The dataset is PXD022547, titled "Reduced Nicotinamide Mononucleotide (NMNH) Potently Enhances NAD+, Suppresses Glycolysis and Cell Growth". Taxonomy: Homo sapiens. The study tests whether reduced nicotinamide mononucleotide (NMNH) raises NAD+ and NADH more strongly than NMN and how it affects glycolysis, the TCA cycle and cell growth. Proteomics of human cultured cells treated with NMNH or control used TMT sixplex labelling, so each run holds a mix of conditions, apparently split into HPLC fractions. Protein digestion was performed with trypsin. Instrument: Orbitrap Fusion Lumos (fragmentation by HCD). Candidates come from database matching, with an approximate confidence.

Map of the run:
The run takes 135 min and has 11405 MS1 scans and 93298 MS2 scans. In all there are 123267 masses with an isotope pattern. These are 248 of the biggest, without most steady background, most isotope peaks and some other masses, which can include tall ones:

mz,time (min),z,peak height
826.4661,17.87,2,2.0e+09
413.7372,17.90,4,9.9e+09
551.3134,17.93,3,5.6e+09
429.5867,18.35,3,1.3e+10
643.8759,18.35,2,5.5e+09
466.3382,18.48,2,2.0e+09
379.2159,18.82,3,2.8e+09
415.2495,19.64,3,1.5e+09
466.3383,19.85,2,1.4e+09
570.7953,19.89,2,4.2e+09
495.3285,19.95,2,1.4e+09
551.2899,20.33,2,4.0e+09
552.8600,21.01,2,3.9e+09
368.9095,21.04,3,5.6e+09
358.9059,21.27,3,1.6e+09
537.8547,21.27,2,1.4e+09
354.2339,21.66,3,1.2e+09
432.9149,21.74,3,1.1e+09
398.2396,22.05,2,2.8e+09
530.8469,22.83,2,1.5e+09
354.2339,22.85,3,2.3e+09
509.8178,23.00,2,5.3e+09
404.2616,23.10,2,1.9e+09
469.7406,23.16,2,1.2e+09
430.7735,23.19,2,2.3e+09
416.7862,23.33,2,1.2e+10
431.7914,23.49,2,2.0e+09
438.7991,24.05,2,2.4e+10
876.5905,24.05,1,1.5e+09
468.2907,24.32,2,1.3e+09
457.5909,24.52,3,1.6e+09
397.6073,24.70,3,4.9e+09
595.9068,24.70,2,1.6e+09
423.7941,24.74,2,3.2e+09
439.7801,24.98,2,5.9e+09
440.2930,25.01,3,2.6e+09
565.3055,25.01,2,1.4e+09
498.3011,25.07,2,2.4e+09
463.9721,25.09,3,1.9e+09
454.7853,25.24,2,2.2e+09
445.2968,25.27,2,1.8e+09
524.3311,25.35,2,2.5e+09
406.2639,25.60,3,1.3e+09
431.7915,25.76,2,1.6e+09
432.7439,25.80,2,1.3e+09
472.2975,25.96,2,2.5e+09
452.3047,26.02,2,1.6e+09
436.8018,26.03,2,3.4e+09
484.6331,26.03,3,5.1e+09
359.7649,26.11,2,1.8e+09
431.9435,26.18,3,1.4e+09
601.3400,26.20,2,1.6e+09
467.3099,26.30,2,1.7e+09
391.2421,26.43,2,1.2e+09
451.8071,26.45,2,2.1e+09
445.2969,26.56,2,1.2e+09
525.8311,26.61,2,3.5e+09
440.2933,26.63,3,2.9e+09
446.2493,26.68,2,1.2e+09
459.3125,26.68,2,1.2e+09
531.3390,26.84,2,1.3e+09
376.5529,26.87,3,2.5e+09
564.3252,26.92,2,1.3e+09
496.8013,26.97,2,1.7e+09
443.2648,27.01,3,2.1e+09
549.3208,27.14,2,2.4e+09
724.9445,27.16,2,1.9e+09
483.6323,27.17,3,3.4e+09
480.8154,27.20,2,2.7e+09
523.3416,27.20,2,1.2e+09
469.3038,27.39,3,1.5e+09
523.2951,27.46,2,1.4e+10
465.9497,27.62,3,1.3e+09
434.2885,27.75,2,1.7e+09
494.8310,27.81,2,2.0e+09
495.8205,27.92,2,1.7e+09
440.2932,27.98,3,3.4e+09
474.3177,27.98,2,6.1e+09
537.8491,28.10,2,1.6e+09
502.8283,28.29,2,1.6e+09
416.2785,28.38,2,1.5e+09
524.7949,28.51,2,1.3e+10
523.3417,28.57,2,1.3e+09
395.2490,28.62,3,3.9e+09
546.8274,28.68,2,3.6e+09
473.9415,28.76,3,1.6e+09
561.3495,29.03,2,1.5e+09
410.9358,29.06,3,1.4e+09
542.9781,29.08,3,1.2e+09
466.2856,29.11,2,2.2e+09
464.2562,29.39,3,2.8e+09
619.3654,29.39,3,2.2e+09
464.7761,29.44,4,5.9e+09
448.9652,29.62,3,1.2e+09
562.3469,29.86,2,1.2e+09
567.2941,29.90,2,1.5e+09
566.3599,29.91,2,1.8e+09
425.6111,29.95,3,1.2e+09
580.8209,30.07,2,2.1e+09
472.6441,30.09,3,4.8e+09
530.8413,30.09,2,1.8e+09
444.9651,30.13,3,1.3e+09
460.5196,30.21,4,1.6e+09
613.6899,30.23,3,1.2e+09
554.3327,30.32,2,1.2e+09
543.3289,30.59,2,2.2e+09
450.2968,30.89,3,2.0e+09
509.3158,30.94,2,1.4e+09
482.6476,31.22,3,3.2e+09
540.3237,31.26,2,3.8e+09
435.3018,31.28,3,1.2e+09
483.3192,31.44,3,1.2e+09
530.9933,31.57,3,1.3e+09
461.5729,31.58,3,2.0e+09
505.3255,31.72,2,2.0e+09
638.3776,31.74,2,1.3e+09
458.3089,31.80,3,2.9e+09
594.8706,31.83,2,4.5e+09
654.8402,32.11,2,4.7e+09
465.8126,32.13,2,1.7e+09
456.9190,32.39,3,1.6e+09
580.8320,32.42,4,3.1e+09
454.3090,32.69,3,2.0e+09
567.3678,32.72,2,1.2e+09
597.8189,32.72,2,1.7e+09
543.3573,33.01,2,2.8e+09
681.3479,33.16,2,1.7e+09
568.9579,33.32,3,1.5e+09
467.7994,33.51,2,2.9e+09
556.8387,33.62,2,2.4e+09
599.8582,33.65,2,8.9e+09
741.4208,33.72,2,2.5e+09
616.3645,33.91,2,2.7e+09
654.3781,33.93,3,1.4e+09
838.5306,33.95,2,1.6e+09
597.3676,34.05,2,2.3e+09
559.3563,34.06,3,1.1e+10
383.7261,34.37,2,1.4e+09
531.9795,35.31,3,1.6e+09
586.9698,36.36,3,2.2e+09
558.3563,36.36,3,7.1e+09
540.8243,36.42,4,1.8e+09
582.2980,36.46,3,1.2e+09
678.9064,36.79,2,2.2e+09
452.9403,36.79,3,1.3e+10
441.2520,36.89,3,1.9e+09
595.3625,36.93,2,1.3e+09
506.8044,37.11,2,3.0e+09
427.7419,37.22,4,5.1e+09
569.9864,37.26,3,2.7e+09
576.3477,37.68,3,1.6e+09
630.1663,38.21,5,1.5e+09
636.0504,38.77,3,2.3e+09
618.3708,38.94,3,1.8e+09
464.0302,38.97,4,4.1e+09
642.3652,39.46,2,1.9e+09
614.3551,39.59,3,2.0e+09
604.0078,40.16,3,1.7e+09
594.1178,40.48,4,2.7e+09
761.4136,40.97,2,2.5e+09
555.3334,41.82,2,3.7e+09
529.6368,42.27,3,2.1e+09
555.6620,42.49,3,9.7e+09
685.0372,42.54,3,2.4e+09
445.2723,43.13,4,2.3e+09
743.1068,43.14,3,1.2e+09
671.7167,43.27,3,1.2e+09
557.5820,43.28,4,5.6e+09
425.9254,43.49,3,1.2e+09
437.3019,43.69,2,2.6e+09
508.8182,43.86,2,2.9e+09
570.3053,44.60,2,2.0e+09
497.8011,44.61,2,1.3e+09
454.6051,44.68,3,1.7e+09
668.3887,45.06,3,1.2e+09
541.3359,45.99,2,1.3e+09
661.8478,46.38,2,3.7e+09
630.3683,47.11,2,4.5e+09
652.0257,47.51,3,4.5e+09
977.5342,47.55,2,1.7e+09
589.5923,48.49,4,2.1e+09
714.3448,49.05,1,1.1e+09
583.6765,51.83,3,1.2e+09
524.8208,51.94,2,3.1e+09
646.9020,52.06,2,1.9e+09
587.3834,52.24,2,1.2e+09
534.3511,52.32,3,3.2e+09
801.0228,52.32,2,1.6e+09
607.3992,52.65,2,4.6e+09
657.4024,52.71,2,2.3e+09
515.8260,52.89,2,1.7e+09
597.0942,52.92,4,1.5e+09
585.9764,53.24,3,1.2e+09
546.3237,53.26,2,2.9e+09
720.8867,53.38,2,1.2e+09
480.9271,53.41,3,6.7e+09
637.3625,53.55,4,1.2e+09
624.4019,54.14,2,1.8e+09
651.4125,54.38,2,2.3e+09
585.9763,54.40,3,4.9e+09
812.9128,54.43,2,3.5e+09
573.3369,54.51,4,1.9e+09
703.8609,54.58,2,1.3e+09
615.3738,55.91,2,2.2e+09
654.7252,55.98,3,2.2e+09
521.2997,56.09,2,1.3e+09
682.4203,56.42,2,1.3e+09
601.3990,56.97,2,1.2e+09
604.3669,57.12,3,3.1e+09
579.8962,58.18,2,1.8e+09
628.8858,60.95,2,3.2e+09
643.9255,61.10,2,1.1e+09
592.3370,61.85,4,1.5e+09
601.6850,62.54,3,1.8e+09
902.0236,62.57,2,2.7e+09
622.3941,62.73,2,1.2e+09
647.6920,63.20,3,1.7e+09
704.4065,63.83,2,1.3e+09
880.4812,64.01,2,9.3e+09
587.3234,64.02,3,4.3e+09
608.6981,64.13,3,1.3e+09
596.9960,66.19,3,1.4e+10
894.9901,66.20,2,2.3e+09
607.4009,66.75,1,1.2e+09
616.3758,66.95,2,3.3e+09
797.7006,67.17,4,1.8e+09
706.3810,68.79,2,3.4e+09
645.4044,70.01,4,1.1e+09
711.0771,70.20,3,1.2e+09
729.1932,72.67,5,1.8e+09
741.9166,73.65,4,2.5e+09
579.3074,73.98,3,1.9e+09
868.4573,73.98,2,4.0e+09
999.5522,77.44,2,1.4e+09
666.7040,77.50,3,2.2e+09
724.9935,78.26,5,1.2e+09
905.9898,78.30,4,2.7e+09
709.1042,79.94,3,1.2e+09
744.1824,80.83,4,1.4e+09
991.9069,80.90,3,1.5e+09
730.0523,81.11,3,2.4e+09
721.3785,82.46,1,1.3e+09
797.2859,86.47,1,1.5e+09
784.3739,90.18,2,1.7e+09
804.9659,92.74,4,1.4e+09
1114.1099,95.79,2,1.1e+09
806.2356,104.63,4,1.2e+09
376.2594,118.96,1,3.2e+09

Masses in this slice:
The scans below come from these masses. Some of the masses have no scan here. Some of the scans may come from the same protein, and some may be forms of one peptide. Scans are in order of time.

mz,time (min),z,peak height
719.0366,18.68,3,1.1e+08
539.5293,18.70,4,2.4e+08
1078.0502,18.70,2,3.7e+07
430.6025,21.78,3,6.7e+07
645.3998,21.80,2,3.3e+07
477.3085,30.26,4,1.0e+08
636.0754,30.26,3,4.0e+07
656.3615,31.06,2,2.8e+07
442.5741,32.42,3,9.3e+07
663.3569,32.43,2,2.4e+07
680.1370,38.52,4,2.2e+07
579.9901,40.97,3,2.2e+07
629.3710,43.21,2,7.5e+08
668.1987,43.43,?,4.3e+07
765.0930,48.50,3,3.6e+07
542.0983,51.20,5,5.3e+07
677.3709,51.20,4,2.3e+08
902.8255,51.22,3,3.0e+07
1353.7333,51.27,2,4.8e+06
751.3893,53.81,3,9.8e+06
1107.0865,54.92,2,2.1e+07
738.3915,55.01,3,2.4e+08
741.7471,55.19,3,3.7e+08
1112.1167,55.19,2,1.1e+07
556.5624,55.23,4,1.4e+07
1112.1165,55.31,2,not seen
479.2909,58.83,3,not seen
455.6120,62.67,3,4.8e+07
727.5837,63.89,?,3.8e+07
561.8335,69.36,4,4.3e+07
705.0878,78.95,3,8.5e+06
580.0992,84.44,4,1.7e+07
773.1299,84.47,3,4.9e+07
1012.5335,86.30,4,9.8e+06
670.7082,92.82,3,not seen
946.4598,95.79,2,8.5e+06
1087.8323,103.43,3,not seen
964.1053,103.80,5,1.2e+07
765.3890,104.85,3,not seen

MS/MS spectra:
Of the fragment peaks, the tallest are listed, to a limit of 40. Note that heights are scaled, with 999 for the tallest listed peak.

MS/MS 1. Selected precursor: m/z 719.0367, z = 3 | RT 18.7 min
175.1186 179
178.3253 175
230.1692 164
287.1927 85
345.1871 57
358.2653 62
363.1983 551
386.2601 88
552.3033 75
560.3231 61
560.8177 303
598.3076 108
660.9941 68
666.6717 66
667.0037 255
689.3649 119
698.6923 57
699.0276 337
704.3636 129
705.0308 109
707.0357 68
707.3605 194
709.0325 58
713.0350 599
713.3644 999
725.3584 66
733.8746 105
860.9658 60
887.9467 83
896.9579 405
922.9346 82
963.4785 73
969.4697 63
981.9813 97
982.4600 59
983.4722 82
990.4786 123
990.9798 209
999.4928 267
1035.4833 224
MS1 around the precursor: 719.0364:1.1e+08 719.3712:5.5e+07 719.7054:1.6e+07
Ranked matches:
#1 [+229.1629]-GVSSESSGDREK[+229.1629]DSTR, probability 0.90
Ions assigned:
y1: 175.1186
y3: 363.1983
y7++: 560.8177
y11++: 733.8746
b1: 287.1927
b2: 386.2601
b4: 560.3231
b5: 689.3649
b9: 1035.4833
b13++: 896.9579
y3-H2O: 345.1871
y7-NH3++: 552.3033
y11-NH3++: 725.3584
b13-H2O++: 887.9467
b15-H2O++: 981.9813
a2: 358.2653
precursor-H2O+++: 713.0350
precursor-NH3+++: 713.3644
cleaved tag: 230.1692

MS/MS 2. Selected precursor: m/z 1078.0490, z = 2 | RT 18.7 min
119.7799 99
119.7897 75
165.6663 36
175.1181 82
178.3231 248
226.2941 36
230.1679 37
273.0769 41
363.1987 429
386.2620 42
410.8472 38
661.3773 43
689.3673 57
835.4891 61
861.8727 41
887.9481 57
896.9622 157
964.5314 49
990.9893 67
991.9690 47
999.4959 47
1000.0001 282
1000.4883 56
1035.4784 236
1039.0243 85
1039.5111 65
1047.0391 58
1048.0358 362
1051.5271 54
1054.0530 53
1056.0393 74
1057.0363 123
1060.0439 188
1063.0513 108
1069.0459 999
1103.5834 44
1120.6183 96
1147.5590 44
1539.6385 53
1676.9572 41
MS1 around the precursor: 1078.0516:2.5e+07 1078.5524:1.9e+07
The same neutral mass as scan 1, at another charge and at about the same time. Shared peaks include that scan's b2, b5, b9, b13++, y1 and y3.
Ranked matches:
#1 [+229.1629]-GVSSESSGDREK[+229.1629]DSTR, probability 0.90
Ions assigned:
y1: 175.1181
y3: 363.1987
y5: 835.4891
y6: 964.5314
y7: 1120.6183
b2: 386.2620
b5: 689.3673
b9: 1035.4784
b13++: 896.9622
b15++: 990.9893
y7-NH3: 1103.5834
b13-H2O++: 887.9481
precursor-H2O++: 1069.0459
cleaved tag: 230.1679

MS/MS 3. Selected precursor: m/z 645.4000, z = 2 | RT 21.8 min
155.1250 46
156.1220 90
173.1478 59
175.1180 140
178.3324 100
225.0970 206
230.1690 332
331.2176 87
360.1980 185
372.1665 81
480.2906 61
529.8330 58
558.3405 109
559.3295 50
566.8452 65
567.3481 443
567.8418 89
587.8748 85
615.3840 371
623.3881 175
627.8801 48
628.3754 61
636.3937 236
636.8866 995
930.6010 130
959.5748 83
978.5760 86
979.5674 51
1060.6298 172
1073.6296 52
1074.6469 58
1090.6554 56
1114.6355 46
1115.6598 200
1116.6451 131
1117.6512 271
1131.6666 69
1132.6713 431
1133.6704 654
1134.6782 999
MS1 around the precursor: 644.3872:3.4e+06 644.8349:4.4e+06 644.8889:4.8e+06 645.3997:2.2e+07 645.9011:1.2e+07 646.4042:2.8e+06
Ranked matches:
#1 [+229.1629]-TLK[+229.1629]EQGR, probability 0.95
Ions assigned:
y1: 175.1180
y3: 360.1980
y6: 959.5748
y6++: 480.2906
b1: 331.2176
b4: 930.6010
b5++: 529.8330
b6++: 558.3405
precursor-H2O++: 636.3937
precursor-NH3++: 636.8866
cleaved tag: 230.1690

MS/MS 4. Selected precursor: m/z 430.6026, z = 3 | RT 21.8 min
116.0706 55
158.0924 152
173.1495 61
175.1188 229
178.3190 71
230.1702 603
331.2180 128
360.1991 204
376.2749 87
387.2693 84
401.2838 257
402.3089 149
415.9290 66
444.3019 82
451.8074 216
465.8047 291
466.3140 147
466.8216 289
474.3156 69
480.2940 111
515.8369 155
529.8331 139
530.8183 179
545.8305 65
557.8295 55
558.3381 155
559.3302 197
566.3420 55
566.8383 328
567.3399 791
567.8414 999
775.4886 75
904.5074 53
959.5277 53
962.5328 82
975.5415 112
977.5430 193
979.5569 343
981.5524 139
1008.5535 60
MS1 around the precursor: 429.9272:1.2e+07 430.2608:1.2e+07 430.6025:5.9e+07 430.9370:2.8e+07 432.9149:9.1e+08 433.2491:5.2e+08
Same neutral mass as scan 3, at another charge and at about the same time. The peaks in common include that scan's b1, b5++, y1, y3 and y6++.
Ranked matches:
#1 [+229.1629]-TLK[+229.1629]EQGR, probability 0.99
Ions assigned:
y1: 175.1188
y3: 360.1991
y6++: 480.2940
b1: 331.2180
b2: 444.3019
b3++: 401.2838
b4++: 465.8047
b5++: 529.8331
y1-NH3: 158.0924
cleaved tag: 230.1702

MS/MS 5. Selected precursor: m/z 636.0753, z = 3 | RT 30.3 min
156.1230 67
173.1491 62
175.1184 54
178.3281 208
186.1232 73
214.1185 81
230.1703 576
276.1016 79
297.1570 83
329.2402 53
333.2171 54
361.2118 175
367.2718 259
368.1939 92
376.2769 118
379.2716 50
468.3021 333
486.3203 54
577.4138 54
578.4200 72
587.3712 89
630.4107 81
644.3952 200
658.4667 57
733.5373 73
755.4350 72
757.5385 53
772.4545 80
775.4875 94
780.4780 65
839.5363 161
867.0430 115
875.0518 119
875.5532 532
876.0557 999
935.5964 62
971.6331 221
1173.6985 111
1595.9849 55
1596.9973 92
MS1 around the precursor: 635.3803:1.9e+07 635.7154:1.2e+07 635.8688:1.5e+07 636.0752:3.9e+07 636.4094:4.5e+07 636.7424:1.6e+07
Ranked matches:
#1 [+229.1629]-K[+229.1629]AVVDSDK[+229.1629]K[+229.1629], probability 0.99
Ions assigned:
y1: 376.2769
y2: 733.5373
y2++: 367.2718
y4: 935.5964
y4++: 468.3021
b2: 658.4667
b3: 757.5385
b3++: 379.2716
b5: 971.6331
b5++: 486.3203
b7: 1173.6985
cleaved tag: 230.1703

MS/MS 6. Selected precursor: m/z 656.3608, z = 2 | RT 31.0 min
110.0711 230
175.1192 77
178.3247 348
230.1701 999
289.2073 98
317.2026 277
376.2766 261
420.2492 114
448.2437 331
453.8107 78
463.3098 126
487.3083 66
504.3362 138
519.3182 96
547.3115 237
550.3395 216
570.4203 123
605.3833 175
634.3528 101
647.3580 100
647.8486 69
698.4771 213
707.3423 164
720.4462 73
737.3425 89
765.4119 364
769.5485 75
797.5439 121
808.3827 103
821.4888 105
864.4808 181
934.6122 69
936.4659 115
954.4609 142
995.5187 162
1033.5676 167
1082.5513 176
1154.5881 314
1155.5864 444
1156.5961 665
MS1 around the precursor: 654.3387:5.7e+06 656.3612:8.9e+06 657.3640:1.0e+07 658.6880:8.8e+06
Ranked matches:
#1 [+229.1629]-SMVC[+57.0215]TQK[+229.1629], probability 0.99
Ions assigned:
y1: 376.2766
y2: 504.3362
y3: 605.3833
y4: 765.4119
y5: 864.4808
y6: 995.5187
b1: 317.2026
b2: 448.2437
b3: 547.3115
b4: 707.3423
b5: 808.3827
y2-NH3: 487.3083
a1: 289.2073
a2: 420.2492
a3: 519.3182
precursor-H2O++: 647.3580
precursor-NH3++: 647.8486
cleaved tag: 230.1701

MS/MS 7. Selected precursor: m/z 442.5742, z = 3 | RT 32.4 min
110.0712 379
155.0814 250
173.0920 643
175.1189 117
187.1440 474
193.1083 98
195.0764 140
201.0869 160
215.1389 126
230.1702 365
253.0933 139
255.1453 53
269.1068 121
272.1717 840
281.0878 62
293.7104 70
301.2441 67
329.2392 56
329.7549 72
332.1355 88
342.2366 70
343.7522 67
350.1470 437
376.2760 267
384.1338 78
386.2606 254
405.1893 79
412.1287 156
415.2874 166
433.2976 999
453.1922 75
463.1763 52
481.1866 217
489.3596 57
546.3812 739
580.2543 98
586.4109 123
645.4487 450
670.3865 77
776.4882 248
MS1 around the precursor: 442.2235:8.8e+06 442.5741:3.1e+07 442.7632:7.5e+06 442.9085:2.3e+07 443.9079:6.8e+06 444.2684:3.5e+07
Ranked matches:
#1 AEPDHMVLGK[+229.1629], probability 0.99
Ions assigned:
y1: 376.2760
y2: 433.2976
y3: 546.3812
y4: 645.4487
y5: 776.4882
b2: 201.0869
y2-H2O: 415.2874
b6-H2O++: 332.1355
a2: 173.0920
int. DH: 253.0933
int. HM: 269.1068
int. PDH: 350.1470
int. DHM: 384.1338
int. PDHM: 481.1866
int. PDHMV: 580.2543
immonium H: 110.0712
cleaved tag: 230.1702

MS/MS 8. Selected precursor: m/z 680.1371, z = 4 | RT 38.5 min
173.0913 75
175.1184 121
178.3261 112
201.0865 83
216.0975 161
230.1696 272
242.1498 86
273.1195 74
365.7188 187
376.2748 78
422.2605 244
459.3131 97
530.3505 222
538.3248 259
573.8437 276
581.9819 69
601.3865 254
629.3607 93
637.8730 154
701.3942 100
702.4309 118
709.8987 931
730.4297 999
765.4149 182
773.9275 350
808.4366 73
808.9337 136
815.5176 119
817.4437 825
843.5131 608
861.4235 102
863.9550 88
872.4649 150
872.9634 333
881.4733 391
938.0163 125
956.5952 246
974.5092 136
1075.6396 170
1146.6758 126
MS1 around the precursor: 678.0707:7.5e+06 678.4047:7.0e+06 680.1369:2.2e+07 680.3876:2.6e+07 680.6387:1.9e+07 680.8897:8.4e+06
Ranked matches:
#1 K[+229.1629]TAAELLQSQGSQAGGSQTLK[+229.1629]R, probability 0.99
Ions assigned:
y1: 175.1184
y8: 1075.6396
y8++: 538.3248
y9: 1146.6758
y9++: 573.8437
y10++: 637.8730
y12++: 709.8987
y13++: 773.9275
y14++: 817.4437
y15++: 881.4733
y16++: 938.0163
b2: 459.3131
b3: 530.3505
b4: 601.3865
b5: 730.4297
b5++: 365.7188
b6: 843.5131
b6++: 422.2605
b7: 956.5952
y10-NH3++: 629.3607
y13-NH3++: 765.4149
y14-H2O++: 808.4366
y14-NH3++: 808.9337
y15-H2O++: 872.4649
y15-NH3++: 872.9634
a5: 702.4309
a6: 815.5176
int. TA: 173.0913
int. AE: 201.0865
int. QS: 216.0975
int. LQ: 242.1498
int. SQG: 273.1195
cleaved tag: 230.1696

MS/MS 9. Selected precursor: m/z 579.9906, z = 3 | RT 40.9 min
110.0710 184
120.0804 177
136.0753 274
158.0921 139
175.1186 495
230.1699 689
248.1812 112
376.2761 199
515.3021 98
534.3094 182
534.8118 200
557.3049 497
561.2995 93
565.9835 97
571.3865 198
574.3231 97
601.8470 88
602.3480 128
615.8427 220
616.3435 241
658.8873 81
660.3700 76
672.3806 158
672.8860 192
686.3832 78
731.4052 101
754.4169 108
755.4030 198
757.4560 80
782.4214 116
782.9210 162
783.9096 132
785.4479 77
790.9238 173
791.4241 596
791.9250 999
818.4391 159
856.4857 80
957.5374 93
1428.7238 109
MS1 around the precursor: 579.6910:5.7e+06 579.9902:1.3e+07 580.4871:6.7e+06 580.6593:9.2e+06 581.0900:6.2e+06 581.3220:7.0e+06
Ranked matches:
#1 [+229.1629]-SETYK[+229.1629]YLYGR, probability 0.90
Ions assigned:
y1: 175.1186
b5++: 534.3094
b6++: 615.8427
b7++: 672.3806
b9++: 782.4214
y1-NH3: 158.0921
precursor-NH3+++: 574.3231
immonium Y: 136.0753
cleaved tag: 230.1699
b5++ isotope: 534.8118
b6++ isotope: 616.3435
b7++ isotope: 672.8860
b9++ isotope: 782.9210

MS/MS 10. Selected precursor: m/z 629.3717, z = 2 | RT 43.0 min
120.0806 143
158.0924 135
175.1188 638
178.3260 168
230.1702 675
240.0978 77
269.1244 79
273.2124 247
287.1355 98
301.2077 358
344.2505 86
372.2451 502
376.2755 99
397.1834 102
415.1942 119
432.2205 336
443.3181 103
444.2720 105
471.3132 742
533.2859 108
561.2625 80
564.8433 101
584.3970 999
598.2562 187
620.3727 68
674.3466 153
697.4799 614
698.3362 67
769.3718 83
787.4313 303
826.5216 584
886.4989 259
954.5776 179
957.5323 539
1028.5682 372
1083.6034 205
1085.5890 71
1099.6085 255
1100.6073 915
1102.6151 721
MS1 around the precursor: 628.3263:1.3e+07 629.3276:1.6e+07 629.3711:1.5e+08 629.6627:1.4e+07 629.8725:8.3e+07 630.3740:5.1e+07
Ranked matches:
#1 [+229.1629]-AAVLLEQER, probability 0.99
Ions assigned:
y1: 175.1188
y3: 432.2205
y4: 561.2625
y5: 674.3466
y6: 787.4313
y7: 886.4989
y8: 957.5323
b1: 301.2077
b2: 372.2451
b3: 471.3132
b4: 584.3970
b5: 697.4799
b6: 826.5216
b7: 954.5776
y1-NH3: 158.0924
y2-NH3: 287.1355
y3-NH3: 415.1942
a1: 273.2124
a2: 344.2505
a3: 443.3181
precursor-H2O++: 620.3727
cleaved tag: 230.1702

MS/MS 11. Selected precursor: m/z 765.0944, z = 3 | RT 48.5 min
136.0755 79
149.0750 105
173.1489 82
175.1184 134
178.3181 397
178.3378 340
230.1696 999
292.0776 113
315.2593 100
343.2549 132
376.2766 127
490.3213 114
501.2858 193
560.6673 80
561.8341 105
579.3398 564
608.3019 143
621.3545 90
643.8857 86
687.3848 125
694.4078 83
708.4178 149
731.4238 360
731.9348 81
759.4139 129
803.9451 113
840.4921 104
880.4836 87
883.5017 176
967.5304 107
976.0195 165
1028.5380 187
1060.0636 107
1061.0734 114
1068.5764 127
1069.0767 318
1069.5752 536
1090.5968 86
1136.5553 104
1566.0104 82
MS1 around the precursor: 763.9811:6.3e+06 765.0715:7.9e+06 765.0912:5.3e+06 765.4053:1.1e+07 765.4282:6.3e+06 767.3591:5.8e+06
Ranked matches:
#1 [+229.1629]-LTNELK[+229.1629]EEQEMNK[+229.1629], probability 0.99
Ions assigned:
y1: 376.2766
y2: 490.3213
y3: 621.3545
y7: 1136.5553
y9++: 803.9451
y12++: 976.0195
b1: 343.2549
b4: 687.3848
b7++: 643.8857
b8++: 708.4178
a1: 315.2593
precursor-NH3+++: 759.4139
cleaved tag: 230.1696

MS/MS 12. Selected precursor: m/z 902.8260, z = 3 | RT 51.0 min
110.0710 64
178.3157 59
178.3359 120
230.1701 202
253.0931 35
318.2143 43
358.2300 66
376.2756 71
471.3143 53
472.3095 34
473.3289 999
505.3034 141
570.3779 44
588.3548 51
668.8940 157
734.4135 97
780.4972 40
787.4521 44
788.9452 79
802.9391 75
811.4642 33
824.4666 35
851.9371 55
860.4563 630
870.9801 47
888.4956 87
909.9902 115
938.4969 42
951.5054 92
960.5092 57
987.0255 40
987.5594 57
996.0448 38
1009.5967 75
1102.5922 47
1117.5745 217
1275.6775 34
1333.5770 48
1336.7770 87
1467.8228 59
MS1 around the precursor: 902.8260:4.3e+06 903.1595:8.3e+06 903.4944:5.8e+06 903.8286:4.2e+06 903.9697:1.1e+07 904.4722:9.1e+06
Ranked matches:
#1 [+229.1629]-QLVARPDVVEMHDVTAQDPK[+229.1629], probability 0.99
Ions assigned:
y1: 376.2756
y2: 473.3289
y3: 588.3548
y5: 787.4521
y6: 888.4956
y7: 987.5594
y8: 1102.5922
b1: 358.2300
b2: 471.3143
b3: 570.3779
b7: 1009.5967
b7++: 505.3034
b10: 1336.7770
b10++: 668.8940
b11: 1467.8228
b11++: 734.4135
b12++: 802.9391
b13++: 860.4563
b14++: 909.9902
b15++: 960.5092
b18++: 1117.5745
b5-NH3: 780.4972
b13-NH3++: 851.9371
b15-H2O++: 951.5054
b16-H2O++: 987.0255
int. HD: 253.0931
immonium H: 110.0710
cleaved tag: 230.1701

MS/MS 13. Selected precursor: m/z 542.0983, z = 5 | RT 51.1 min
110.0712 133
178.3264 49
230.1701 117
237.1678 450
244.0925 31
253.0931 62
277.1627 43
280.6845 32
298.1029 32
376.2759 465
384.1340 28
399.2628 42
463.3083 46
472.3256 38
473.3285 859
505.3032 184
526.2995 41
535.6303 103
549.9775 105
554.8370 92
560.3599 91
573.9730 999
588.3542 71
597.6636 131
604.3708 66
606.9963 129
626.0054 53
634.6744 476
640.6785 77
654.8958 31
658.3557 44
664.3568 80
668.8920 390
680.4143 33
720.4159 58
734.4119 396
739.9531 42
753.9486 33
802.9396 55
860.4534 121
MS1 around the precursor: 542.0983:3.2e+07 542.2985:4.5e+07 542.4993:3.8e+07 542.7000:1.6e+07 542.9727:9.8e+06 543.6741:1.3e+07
The same neutral mass as scan 12, at another charge and at about the same time. Shared peaks include scan 12's b7++, b10++, b11++, b12++, b13++, y1, y2 and y3.
Ranked matches:
#1 [+229.1629]-QLVARPDVVEMHDVTAQDPK[+229.1629], probability 0.99
Ions assigned:
y1: 376.2759
y2: 473.3285
y2++: 237.1678
y3: 588.3542
b5++: 399.2628
b7++: 505.3032
b8++: 554.8370
b9++: 604.3708
b10++: 668.8920
b11++: 734.4119
b12++: 802.9396
b12+++: 535.6303
b13++: 860.4534
b13+++: 573.9730
b14+++: 606.9963
b15+++: 640.6785
b16+++: 664.3568
int. QD: 244.0925
int. HD: 253.0931
int. MHD: 384.1340
immonium H: 110.0712
cleaved tag: 230.1701

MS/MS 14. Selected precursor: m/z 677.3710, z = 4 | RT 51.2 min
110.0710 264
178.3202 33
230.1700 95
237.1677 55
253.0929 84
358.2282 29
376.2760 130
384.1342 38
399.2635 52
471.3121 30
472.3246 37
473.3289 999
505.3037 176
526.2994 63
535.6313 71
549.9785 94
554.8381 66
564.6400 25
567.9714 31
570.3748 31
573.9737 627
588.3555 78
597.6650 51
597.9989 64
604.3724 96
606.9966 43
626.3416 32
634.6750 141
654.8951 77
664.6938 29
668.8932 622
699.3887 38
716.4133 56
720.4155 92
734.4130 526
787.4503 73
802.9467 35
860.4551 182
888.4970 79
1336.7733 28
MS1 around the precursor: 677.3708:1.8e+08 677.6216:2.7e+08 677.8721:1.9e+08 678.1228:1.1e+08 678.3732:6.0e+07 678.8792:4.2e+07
Same neutral mass as scan 13, at another charge and at about the same time. Recurring here: that scan's b12+++, b13++, b13+++, b14+++, y1, y2, y2++ and y3.
Ranked matches:
#1 [+229.1629]-QLVARPDVVEMHDVTAQDPK[+229.1629], probability 0.99
Ions assigned:
y1: 376.2760
y2: 473.3289
y2++: 237.1677
y3: 588.3555
y4: 716.4133
y5: 787.4503
y6: 888.4970
b1: 358.2282
b2: 471.3121
b5++: 399.2635
b7++: 505.3037
b8++: 554.8381
b9++: 604.3724
b10: 1336.7733
b10++: 668.8932
b11++: 734.4130
b12++: 802.9467
b12+++: 535.6313
b13++: 860.4551
b13+++: 573.9737
b14+++: 606.9966
y4-NH3: 699.3887
int. HD: 253.0929
int. MHD: 384.1342
immonium H: 110.0710
cleaved tag: 230.1700

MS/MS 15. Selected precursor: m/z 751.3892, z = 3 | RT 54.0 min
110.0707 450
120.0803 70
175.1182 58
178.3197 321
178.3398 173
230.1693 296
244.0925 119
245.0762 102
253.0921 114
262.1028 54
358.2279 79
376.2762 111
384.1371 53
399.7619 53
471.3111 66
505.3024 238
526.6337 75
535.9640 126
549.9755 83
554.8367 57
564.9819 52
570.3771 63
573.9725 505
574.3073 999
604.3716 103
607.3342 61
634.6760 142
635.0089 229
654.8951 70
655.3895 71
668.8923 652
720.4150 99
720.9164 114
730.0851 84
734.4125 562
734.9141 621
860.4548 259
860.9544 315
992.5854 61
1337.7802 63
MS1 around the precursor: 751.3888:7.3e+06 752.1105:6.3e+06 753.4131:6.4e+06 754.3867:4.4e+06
Against scan 14, this peptide measures about 454.31 Da lighter. Shared peaks include scan 14's b1, b2, b7++, b8++, b9++, b10++, b11++ and b13++. Moved by the same mass: scan 14's y4 to 262.1028 (y2 here).
Ranked matches:
#1 [+229.1629]-QLVARPDVVEMHDVTAQD, probability 0.99
Ions assigned:
y2: 262.1028
b1: 358.2279
b2: 471.3111
b3: 570.3771
b7++: 505.3024
b8++: 554.8367
b9++: 604.3716
b10++: 668.8923
b11++: 734.4125
b13++: 860.4548
y2-H2O: 244.0925
y2-NH3: 245.0762
immonium H: 110.0707
cleaved tag: 230.1693
b11++ isotope: 734.9141
b13++ isotope: 860.9544

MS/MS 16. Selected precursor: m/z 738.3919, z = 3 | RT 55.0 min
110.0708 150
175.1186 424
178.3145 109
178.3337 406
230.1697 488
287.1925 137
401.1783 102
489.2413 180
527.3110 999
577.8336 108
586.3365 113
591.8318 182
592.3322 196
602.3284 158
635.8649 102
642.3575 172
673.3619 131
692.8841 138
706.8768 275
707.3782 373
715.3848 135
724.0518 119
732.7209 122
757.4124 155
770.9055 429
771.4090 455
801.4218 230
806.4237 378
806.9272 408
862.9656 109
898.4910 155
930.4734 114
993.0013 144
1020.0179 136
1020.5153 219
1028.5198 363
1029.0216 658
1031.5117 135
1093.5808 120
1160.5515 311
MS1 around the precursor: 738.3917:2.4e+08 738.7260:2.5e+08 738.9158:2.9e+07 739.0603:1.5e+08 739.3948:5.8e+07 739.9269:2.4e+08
Ranked matches:
#1 [+229.1629]-GFK[+229.1629]FDETEQALANER, probability 0.99
Ions assigned:
y1: 175.1186
y4: 489.2413
y5: 602.3284
y6: 673.3619
y7: 801.4218
y9: 1031.5117
y10: 1160.5515
b1: 287.1925
b5++: 527.3110
b6++: 591.8318
b7++: 642.3575
b8++: 706.8768
b9++: 770.9055
b10++: 806.4237
b11++: 862.9656
b12++: 898.4910
y3-NH3: 401.1783
precursor-NH3+++: 732.7209
cleaved tag: 230.1697
b6++ isotope: 592.3322
b8++ isotope: 707.3782
b9++ isotope: 771.4090
b10++ isotope: 806.9272

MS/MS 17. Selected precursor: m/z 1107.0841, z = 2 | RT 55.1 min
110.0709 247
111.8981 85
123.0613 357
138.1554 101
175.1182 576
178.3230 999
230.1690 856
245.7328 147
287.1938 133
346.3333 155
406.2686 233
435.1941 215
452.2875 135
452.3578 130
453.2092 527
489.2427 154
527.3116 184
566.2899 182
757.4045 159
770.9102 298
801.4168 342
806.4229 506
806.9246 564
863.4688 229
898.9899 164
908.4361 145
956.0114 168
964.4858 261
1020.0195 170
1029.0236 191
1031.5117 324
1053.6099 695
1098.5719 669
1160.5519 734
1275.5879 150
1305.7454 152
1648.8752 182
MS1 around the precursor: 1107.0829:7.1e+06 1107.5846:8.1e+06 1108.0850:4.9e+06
The same neutral mass as scan 16, at another charge and at about the same time. Recurring here: scan 16's b1, b9++, b10++, y1, y4, y7, y9 and y10.
Ranked matches:
#1 [+229.1629]-GFK[+229.1629]FDETEQALANER, probability 0.99
Ions assigned:
y1: 175.1182
y4: 489.2427
y7: 801.4168
y9: 1031.5117
y10: 1160.5519
y11: 1275.5879
b1: 287.1938
b5: 1053.6099
b9++: 770.9102
b10++: 806.4229
b14++: 1020.0195
a2: 406.2686
precursor-NH3++: 1098.5719
cleaved tag: 230.1690
b10++ isotope: 806.9246

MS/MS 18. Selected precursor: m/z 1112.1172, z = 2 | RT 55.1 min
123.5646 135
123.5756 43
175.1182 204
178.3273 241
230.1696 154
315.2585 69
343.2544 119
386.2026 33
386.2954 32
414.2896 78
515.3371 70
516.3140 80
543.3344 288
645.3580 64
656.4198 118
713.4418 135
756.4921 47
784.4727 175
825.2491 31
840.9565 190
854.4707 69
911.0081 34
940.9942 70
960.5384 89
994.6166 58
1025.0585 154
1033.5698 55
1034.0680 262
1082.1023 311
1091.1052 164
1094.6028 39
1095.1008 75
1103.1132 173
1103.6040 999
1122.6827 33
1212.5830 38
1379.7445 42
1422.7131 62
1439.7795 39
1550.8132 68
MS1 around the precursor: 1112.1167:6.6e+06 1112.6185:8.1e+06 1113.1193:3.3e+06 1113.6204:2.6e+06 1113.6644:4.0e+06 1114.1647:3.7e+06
Ranked matches:
#1 [+229.1629]-LAEIGAPIQGNREELVER, probability 0.99
Ions assigned:
y1: 175.1182
y4: 516.3140
y5: 645.3580
y12: 1439.7795
y15++: 840.9565
y17++: 940.9942
b1: 343.2544
b2: 414.2896
b3: 543.3344
b4: 656.4198
b5: 713.4418
b6: 784.4727
b8: 994.6166
b9: 1122.6827
b14++: 854.4707
b15++: 911.0081
b16++: 960.5384
b17++: 1025.0585
y3-NH3: 386.2026
y10-NH3: 1212.5830
y14-NH3: 1550.8132
a1: 315.2585
a2: 386.2954
a3: 515.3371
precursor-H2O++: 1103.1132
precursor-NH3++: 1103.6040
cleaved tag: 230.1696

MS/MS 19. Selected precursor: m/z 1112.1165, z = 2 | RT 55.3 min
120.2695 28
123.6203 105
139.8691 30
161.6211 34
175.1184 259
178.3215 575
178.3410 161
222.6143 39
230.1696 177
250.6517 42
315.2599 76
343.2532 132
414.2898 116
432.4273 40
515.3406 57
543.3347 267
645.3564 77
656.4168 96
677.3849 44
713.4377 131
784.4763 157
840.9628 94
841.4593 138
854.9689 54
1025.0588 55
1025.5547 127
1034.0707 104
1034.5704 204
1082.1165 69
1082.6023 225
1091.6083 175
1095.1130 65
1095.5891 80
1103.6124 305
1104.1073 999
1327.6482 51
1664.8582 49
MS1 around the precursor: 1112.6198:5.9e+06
The same precursor as scan 18 and at about the same time. Shared peaks include scan 18's b2, b3, b4, b5, b6, b17++, y1 and y5.
Ranked matches:
#1 [+229.1629]-LAEIGAPIQGNREELVER, probability 0.90
Ions assigned:
y1: 175.1184
y5: 645.3564
b1: 343.2532
b2: 414.2898
b3: 543.3347
b4: 656.4168
b5: 713.4377
b6: 784.4763
b17++: 1025.0588
a1: 315.2599
a3: 515.3406
precursor-NH3++: 1103.6124
cleaved tag: 230.1696
b17++ isotope: 1025.5547

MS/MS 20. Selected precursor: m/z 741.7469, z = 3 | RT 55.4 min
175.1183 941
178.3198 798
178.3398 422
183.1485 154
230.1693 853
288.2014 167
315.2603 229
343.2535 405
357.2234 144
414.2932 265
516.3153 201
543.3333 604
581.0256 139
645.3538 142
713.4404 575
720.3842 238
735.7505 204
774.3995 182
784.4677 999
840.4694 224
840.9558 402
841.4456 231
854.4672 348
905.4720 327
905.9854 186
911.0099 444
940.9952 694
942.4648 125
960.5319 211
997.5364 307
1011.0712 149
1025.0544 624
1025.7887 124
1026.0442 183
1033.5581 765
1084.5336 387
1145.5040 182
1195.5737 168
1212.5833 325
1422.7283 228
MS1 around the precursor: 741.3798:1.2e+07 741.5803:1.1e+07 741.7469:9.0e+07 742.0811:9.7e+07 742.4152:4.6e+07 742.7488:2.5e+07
Same neutral mass as scan 19, at another charge and at about the same time. Recurring here: scan 19's b1, b2, b3, b5, b6, b17++, y1 and y5.
Ranked matches:
#1 [+229.1629]-LAEIGAPIQGNREELVER, probability 0.99
Ions assigned:
y1: 175.1183
y4: 516.3153
y5: 645.3538
y6: 774.3995
y12++: 720.3842
y15++: 840.9558
y16++: 905.4720
y17++: 940.9952
b1: 343.2535
b2: 414.2932
b3: 543.3333
b5: 713.4404
b6: 784.4677
b14++: 854.4672
b15++: 911.0099
b16++: 960.5319
b17++: 1025.0544
y9-NH3: 1084.5336
y10-NH3: 1212.5833
y12-NH3: 1422.7283
a1: 315.2603
precursor-H2O+++: 735.7505
cleaved tag: 230.1693

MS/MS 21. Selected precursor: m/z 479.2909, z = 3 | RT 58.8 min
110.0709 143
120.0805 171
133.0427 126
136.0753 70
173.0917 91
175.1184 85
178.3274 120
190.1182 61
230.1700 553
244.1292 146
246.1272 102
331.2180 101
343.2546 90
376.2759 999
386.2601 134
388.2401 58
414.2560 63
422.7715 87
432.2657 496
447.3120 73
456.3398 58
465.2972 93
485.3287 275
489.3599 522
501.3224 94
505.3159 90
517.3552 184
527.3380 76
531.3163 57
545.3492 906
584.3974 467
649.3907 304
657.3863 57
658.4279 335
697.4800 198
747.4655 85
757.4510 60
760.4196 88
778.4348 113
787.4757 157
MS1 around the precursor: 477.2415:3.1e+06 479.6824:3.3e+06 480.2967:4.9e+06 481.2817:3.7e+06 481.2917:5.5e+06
Ranked matches:
#1 [+229.1629]-TTIIEC[+57.0215]LK[+229.1629], probability 0.99
Ions assigned:
y1: 376.2759
y2: 489.3599
y3: 649.3907
y4: 778.4348
b1: 331.2180
b2: 432.2657
b3: 545.3492
b4: 658.4279
b5: 787.4757
y4-H2O: 760.4196
b2-H2O: 414.2560
b3-H2O: 527.3380
a3: 517.3552
immonium C(cam): 133.0427
cleaved tag: 230.1700

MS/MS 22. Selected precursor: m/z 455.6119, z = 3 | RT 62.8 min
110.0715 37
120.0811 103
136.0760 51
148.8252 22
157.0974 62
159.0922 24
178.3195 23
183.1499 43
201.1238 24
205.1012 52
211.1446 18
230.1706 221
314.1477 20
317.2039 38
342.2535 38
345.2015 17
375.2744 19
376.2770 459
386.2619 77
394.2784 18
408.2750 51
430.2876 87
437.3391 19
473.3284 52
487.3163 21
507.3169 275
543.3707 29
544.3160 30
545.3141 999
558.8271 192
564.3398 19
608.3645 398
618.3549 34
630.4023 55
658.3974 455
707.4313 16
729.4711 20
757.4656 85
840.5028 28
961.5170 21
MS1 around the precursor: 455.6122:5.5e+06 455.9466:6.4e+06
Ranked matches:
#1 [+229.1629]-SLDLVTMK[+229.1629], probability 0.99
Ions assigned:
y1: 376.2770
y2: 507.3169
y3: 608.3645
y4: 707.4313
b1: 317.2039
b2: 430.2876
b3: 545.3141
b4: 658.3974
b5: 757.4656
b6-H2O: 840.5028
a4: 630.4023
a5: 729.4711
int. VT: 201.1238
cleaved tag: 230.1706

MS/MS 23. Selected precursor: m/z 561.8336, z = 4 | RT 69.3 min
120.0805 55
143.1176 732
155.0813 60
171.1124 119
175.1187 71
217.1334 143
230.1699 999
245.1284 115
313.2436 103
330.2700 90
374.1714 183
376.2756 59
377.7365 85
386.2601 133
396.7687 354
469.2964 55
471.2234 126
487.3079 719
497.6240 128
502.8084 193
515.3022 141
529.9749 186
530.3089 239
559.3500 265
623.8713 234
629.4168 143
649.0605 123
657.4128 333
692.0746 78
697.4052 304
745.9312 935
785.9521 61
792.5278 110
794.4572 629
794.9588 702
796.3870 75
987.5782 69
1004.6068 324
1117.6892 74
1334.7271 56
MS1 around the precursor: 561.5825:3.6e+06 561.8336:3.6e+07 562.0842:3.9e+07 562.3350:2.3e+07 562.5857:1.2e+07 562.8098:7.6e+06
Ranked matches:
#1 GIEK[+229.1629]PPFELPDFIK[+229.1629]R, probability 0.99
Ions assigned:
y1: 175.1187
y4: 792.5278
y4++: 396.7687
y6: 1004.6068
y6++: 502.8084
y7: 1117.6892
y7++: 559.3500
y8++: 623.8713
y9++: 697.4052
y10++: 745.9312
y10+++: 497.6240
y11++: 794.4572
y11+++: 529.9749
y12+++: 649.0605
y13+++: 692.0746
b2: 171.1124
b4: 657.4128
b5++: 377.7365
y6-NH3: 987.5782
y11-NH3++: 785.9521
a2: 143.1176
a4: 629.4168
int. PF-CO: 217.1334
int. PF: 245.1284
int. PFE: 374.1714
int. EK[+229.1629]-H2O: 469.2964
int. PPFE: 471.2234
int. EK[+229.1629]: 487.3079
immonium F: 120.0805
cleaved tag: 230.1699
y11+++ isotope: 530.3089
y11++ isotope: 794.9588

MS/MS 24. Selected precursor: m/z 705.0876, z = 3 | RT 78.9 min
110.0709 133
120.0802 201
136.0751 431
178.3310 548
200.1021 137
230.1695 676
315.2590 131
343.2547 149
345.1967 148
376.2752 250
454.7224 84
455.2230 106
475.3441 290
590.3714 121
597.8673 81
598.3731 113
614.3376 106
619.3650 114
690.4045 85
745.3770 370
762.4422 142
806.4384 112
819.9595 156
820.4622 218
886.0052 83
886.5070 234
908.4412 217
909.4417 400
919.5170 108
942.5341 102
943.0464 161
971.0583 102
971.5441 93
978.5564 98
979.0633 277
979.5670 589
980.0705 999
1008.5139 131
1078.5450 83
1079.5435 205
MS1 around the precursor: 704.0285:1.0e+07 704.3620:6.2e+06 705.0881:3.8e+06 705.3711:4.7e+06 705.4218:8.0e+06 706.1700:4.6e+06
Ranked matches:
#1 [+229.1629]-IFEAFK[+229.1629]LTDDVK[+229.1629], probability 0.99
Ions assigned:
y1: 376.2752
y2: 475.3441
y3: 590.3714
y5: 806.4384
y11++: 886.0052
b1: 343.2547
b3: 619.3650
b4: 690.4045
b6++: 597.8673
b9++: 762.4422
b10++: 819.9595
a1: 315.2590
immonium F: 120.0802
cleaved tag: 230.1695
b6++ isotope: 598.3731
b10++ isotope: 820.4622

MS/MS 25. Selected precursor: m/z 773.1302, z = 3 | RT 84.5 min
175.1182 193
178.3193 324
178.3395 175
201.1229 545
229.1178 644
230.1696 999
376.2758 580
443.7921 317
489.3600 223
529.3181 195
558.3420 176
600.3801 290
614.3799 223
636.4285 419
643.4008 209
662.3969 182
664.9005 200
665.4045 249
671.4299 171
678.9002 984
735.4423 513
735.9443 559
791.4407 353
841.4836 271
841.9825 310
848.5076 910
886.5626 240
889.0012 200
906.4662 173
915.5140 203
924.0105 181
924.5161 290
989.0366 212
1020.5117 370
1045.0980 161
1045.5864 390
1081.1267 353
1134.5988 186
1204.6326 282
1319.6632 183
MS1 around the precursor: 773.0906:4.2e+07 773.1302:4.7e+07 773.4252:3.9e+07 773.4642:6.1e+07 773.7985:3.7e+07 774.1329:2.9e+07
Ranked matches:
#1 [+229.1629]-GIEK[+229.1629]PPFELPDFIK[+229.1629], probability 0.99
Ions assigned:
y1: 376.2758
y2: 489.3600
y3: 636.4285
y5: 848.5076
b3: 529.3181
b4++: 443.7921
b7++: 614.3799
b8++: 678.9002
b9++: 735.4423
b11++: 841.4836
cleaved tag: 230.1696
b9++ isotope: 735.9443
b11++ isotope: 841.9825

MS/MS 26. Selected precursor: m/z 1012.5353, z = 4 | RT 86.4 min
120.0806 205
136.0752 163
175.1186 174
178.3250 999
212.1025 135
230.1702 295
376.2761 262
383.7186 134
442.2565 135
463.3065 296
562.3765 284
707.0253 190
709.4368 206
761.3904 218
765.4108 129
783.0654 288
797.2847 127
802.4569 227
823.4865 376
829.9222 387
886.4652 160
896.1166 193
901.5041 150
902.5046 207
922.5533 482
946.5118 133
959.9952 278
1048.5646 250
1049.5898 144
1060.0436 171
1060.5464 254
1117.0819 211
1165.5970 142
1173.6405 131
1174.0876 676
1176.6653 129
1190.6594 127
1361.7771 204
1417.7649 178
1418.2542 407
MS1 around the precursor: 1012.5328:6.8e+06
Ranked matches:
#1 [+229.1629]-K[+229.1629]QGSTTDNAC[+57.0215]HLFAELDPNQPASAIVNFVSK[+229.1629], probability 0.99
Ions assigned:
y1: 376.2761
y2: 463.3065
y3: 562.3765
y4: 709.4368
y5: 823.4865
y6: 922.5533
y13++: 802.4569
b7: 1176.6653
b10++: 761.3904
b11++: 829.9222
b12++: 886.4652
b13++: 959.9952
b15++: 1060.0436
b15+++: 707.0253
b17++: 1174.0876
b17+++: 783.0654
b20+++: 896.1166
int. PN: 212.1025
immonium F: 120.0806
cleaved tag: 230.1702
b15++ isotope: 1060.5464

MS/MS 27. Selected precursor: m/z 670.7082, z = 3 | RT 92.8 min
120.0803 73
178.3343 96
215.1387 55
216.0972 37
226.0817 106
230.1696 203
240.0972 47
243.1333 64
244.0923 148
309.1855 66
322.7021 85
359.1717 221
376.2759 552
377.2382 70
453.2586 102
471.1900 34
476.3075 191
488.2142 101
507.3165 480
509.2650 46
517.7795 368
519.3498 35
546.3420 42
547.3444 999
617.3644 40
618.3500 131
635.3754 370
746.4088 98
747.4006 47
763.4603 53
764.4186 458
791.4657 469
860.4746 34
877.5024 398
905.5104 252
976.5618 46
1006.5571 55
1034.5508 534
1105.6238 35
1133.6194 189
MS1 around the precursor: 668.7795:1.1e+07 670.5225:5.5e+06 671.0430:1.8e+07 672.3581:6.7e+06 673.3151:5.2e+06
Ranked matches:
#1 [+229.1629]-FVAPFNEVIEQMK[+229.1629], probability 0.99
Ions assigned:
y1: 376.2759
y2: 507.3165
y3: 635.3754
y4: 764.4186
y5: 877.5024
y6: 976.5618
b1: 377.2382
b2: 476.3075
b3: 547.3444
b5: 791.4657
b6: 905.5104
b7: 1034.5508
b8: 1133.6194
y3-H2O: 617.3644
y3-NH3: 618.3500
y4-H2O: 746.4088
y5-NH3: 860.4746
a3: 519.3498
a7: 1006.5571
a8: 1105.6238
int. IE-CO: 215.1387
int. NE-CO: 216.0972
int. NE-H2O: 226.0817
int. IE: 243.1333
int. NE: 244.0923
int. PFN: 359.1717
int. PFNE: 488.2142
immonium F: 120.0803
cleaved tag: 230.1696

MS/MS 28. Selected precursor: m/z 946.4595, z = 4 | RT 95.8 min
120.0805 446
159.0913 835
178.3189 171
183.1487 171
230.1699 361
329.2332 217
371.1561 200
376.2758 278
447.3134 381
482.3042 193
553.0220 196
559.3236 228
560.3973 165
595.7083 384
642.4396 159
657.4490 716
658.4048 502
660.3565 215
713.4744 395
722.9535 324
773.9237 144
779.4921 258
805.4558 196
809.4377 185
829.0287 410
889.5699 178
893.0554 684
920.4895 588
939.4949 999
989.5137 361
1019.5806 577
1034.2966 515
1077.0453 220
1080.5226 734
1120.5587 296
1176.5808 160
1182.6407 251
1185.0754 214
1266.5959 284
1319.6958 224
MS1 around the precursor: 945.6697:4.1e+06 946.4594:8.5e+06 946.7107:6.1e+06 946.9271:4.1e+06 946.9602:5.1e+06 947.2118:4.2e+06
Ranked matches:
#1 [+229.1629]-ISEVFDC[+57.0215]WFESGSMPYAQVHYPFENK[+229.1629]R picked at isotope +1, probability 0.99
Ions assigned:
y6: 1019.5806
y7: 1182.6407
y8: 1319.6958
y8++: 660.3565
y10++: 773.9237
y11++: 809.4377
y13++: 939.4949
y16++: 1077.0453
y17++: 1120.5587
y18++: 1185.0754
b3: 559.3236
b4: 658.4048
b5: 805.4558
b6: 920.4895
b7: 1080.5226
b8: 1266.5959
y18-NH3++: 1176.5808
immonium F: 120.0805
immonium W: 159.0913
cleaved tag: 230.1699

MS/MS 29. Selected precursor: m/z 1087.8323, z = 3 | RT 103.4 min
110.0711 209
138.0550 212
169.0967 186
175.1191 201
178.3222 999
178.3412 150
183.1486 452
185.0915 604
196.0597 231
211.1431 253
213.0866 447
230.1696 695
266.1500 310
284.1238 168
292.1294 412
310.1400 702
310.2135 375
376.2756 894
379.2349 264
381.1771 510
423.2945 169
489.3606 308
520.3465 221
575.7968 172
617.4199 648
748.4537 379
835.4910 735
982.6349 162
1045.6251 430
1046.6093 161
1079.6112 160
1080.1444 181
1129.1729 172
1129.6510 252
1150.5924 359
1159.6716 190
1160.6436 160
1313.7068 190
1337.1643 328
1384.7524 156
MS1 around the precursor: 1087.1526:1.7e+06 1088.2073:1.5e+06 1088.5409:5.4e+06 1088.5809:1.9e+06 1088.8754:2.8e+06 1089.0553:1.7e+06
Ranked matches: none found

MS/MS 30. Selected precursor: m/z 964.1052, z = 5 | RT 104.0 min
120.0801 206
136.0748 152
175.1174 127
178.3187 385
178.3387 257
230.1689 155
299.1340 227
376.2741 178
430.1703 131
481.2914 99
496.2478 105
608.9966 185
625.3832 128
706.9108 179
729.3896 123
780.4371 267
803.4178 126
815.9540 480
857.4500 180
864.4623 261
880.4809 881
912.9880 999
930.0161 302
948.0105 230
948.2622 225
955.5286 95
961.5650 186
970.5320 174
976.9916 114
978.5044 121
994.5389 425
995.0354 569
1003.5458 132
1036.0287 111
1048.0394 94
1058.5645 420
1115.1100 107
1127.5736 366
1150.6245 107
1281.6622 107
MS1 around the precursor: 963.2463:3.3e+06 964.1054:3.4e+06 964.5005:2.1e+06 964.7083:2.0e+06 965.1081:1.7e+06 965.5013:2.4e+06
Ranked matches: none found

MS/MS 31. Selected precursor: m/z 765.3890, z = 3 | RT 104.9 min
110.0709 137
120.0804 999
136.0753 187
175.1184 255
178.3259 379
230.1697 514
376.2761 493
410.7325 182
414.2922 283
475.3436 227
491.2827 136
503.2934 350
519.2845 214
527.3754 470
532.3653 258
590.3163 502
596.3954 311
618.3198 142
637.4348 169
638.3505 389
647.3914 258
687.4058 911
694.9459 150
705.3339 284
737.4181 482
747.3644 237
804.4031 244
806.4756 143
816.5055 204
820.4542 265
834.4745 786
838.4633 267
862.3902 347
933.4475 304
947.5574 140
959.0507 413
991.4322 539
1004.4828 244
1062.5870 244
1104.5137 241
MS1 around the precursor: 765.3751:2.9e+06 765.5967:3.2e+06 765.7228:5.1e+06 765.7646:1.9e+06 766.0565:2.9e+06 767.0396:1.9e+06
Ranked matches:
#1 [+229.1629]-ALLC[+57.0215]FLDQLEDEDVQTR, probability 0.99
Ions assigned:
y1: 175.1184
y4: 503.2934
y5: 618.3198
y6: 747.3644
y7: 862.3902
y8: 991.4322
y9: 1104.5137
b2: 414.2922
b3: 527.3754
b4: 687.4058
b5: 834.4745
b6: 947.5574
b7: 1062.5870
a5: 806.4756
immonium F: 120.0804
cleaved tag: 230.1697

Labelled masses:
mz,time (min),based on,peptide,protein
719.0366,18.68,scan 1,[+229.1629]-GVSSESSGDREK[+229.1629]DSTR,SF3B2
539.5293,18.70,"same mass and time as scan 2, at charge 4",[+229.1629]-GVSSESSGDREK[+229.1629]DSTR,SF3B2
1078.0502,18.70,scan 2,[+229.1629]-GVSSESSGDREK[+229.1629]DSTR,SF3B2
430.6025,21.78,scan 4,[+229.1629]-TLK[+229.1629]EQGR,IARS1
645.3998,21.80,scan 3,[+229.1629]-TLK[+229.1629]EQGR,IARS1
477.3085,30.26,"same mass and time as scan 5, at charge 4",[+229.1629]-K[+229.1629]AVVDSDK[+229.1629]K[+229.1629],DDX46
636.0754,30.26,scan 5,[+229.1629]-K[+229.1629]AVVDSDK[+229.1629]K[+229.1629],DDX46
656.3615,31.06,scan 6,[+229.1629]-SMVC[+57.0215]TQK[+229.1629],RAD50
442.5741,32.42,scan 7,AEPDHMVLGK[+229.1629],IARS1
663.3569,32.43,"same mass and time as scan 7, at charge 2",AEPDHMVLGK[+229.1629],IARS1
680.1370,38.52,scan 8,K[+229.1629]TAAELLQSQGSQAGGSQTLK[+229.1629]R,SEPTIN6
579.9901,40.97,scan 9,[+229.1629]-SETYK[+229.1629]YLYGR,RSU1
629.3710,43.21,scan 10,[+229.1629]-AAVLLEQER,SF3B2
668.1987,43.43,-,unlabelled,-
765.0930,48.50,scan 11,[+229.1629]-LTNELK[+229.1629]EEQEMNK[+229.1629],BRAP
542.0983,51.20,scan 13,[+229.1629]-QLVARPDVVEMHDVTAQDPK[+229.1629],SF3B2
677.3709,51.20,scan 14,[+229.1629]-QLVARPDVVEMHDVTAQDPK[+229.1629],SF3B2
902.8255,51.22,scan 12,[+229.1629]-QLVARPDVVEMHDVTAQDPK[+229.1629],SF3B2
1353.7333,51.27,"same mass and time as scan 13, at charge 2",[+229.1629]-QLVARPDVVEMHDVTAQDPK[+229.1629],SF3B2
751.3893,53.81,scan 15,[+229.1629]-QLVARPDVVEMHDVTAQD,SF3B2
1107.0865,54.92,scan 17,[+229.1629]-GFK[+229.1629]FDETEQALANER,DDX46
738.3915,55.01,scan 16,[+229.1629]-GFK[+229.1629]FDETEQALANER,DDX46
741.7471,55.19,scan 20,[+229.1629]-LAEIGAPIQGNREELVER,SF3B2
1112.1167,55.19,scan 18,[+229.1629]-LAEIGAPIQGNREELVER,SF3B2
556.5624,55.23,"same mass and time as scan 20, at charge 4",[+229.1629]-LAEIGAPIQGNREELVER,SF3B2
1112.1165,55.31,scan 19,[+229.1629]-LAEIGAPIQGNREELVER,SF3B2
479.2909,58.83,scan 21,[+229.1629]-TTIIEC[+57.0215]LK[+229.1629],RAD50
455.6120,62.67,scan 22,[+229.1629]-SLDLVTMK[+229.1629],SEPTIN6 (or a close relative)
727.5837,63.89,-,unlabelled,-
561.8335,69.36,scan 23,GIEK[+229.1629]PPFELPDFIK[+229.1629]R,SF3B2
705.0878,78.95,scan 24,[+229.1629]-IFEAFK[+229.1629]LTDDVK[+229.1629],SF3B2
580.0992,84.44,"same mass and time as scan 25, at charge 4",[+229.1629]-GIEK[+229.1629]PPFELPDFIK[+229.1629],SF3B2
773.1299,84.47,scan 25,[+229.1629]-GIEK[+229.1629]PPFELPDFIK[+229.1629],SF3B2
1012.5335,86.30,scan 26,[+229.1629]-K[+229.1629]QGSTTDNAC[+57.0215]HLFAELDPNQPASAIVNFVSK[+229.1629],TNS1
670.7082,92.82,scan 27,[+229.1629]-FVAPFNEVIEQMK[+229.1629],BRAP
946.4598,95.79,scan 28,[+229.1629]-ISEVFDC[+57.0215]WFESGSMPYAQVHYPFENK[+229.1629]R picked at isotope +1,IARS1
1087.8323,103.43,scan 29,unlabelled,-
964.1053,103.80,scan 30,unlabelled,-
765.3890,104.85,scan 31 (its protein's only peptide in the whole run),[+229.1629]-ALLC[+57.0215]FLDQLEDEDVQTR,RIPOR1 (rests on one peptide)

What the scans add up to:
- Scans 1, 2, 10, 12, 13, 14, 15, 18, 19, 20, 23, 24 and 25: 8 peptides of Splicing factor 3B subunit 2 (SF3B2, Q13435). These scans cover residues 36-53, 184-192, 341-356, 389-400, 467-486 and 516-530 of its 895 residues.
- Scans 3, 4, 7 and 28: 3 peptides of Isoleucine--tRNA ligase, cytoplasmic (IARS1, P41252). These scans cover residues 380-386, 520-546 and 894-903 of its 1262 residues.
- Scans 5, 16 and 17: 2 peptides of Probable ATP-dependent RNA helicase DDX46 (DDX46, Q7L014). These scans cover residues 272-280 and 777-791 of its 1031 residues.
- Scans 6 and 21: 2 peptides of DNA repair protein RAD50 (RAD50, Q92878). These scans cover residues 43-50 and 99-105 of its 1312 residues.
- Scans 8 and 22: 2 peptides of Septin-6 (SEPTIN6, Q14141). These scans cover residues 164-171 and 400-421 of its 434 residues. 1 of the peptides could also come from a close relative.
- Scans 11 and 27: 2 peptides of BRCA1-associated protein (BRAP, Q7Z569). These scans cover residues 180-192 and 483-495 of its 592 residues.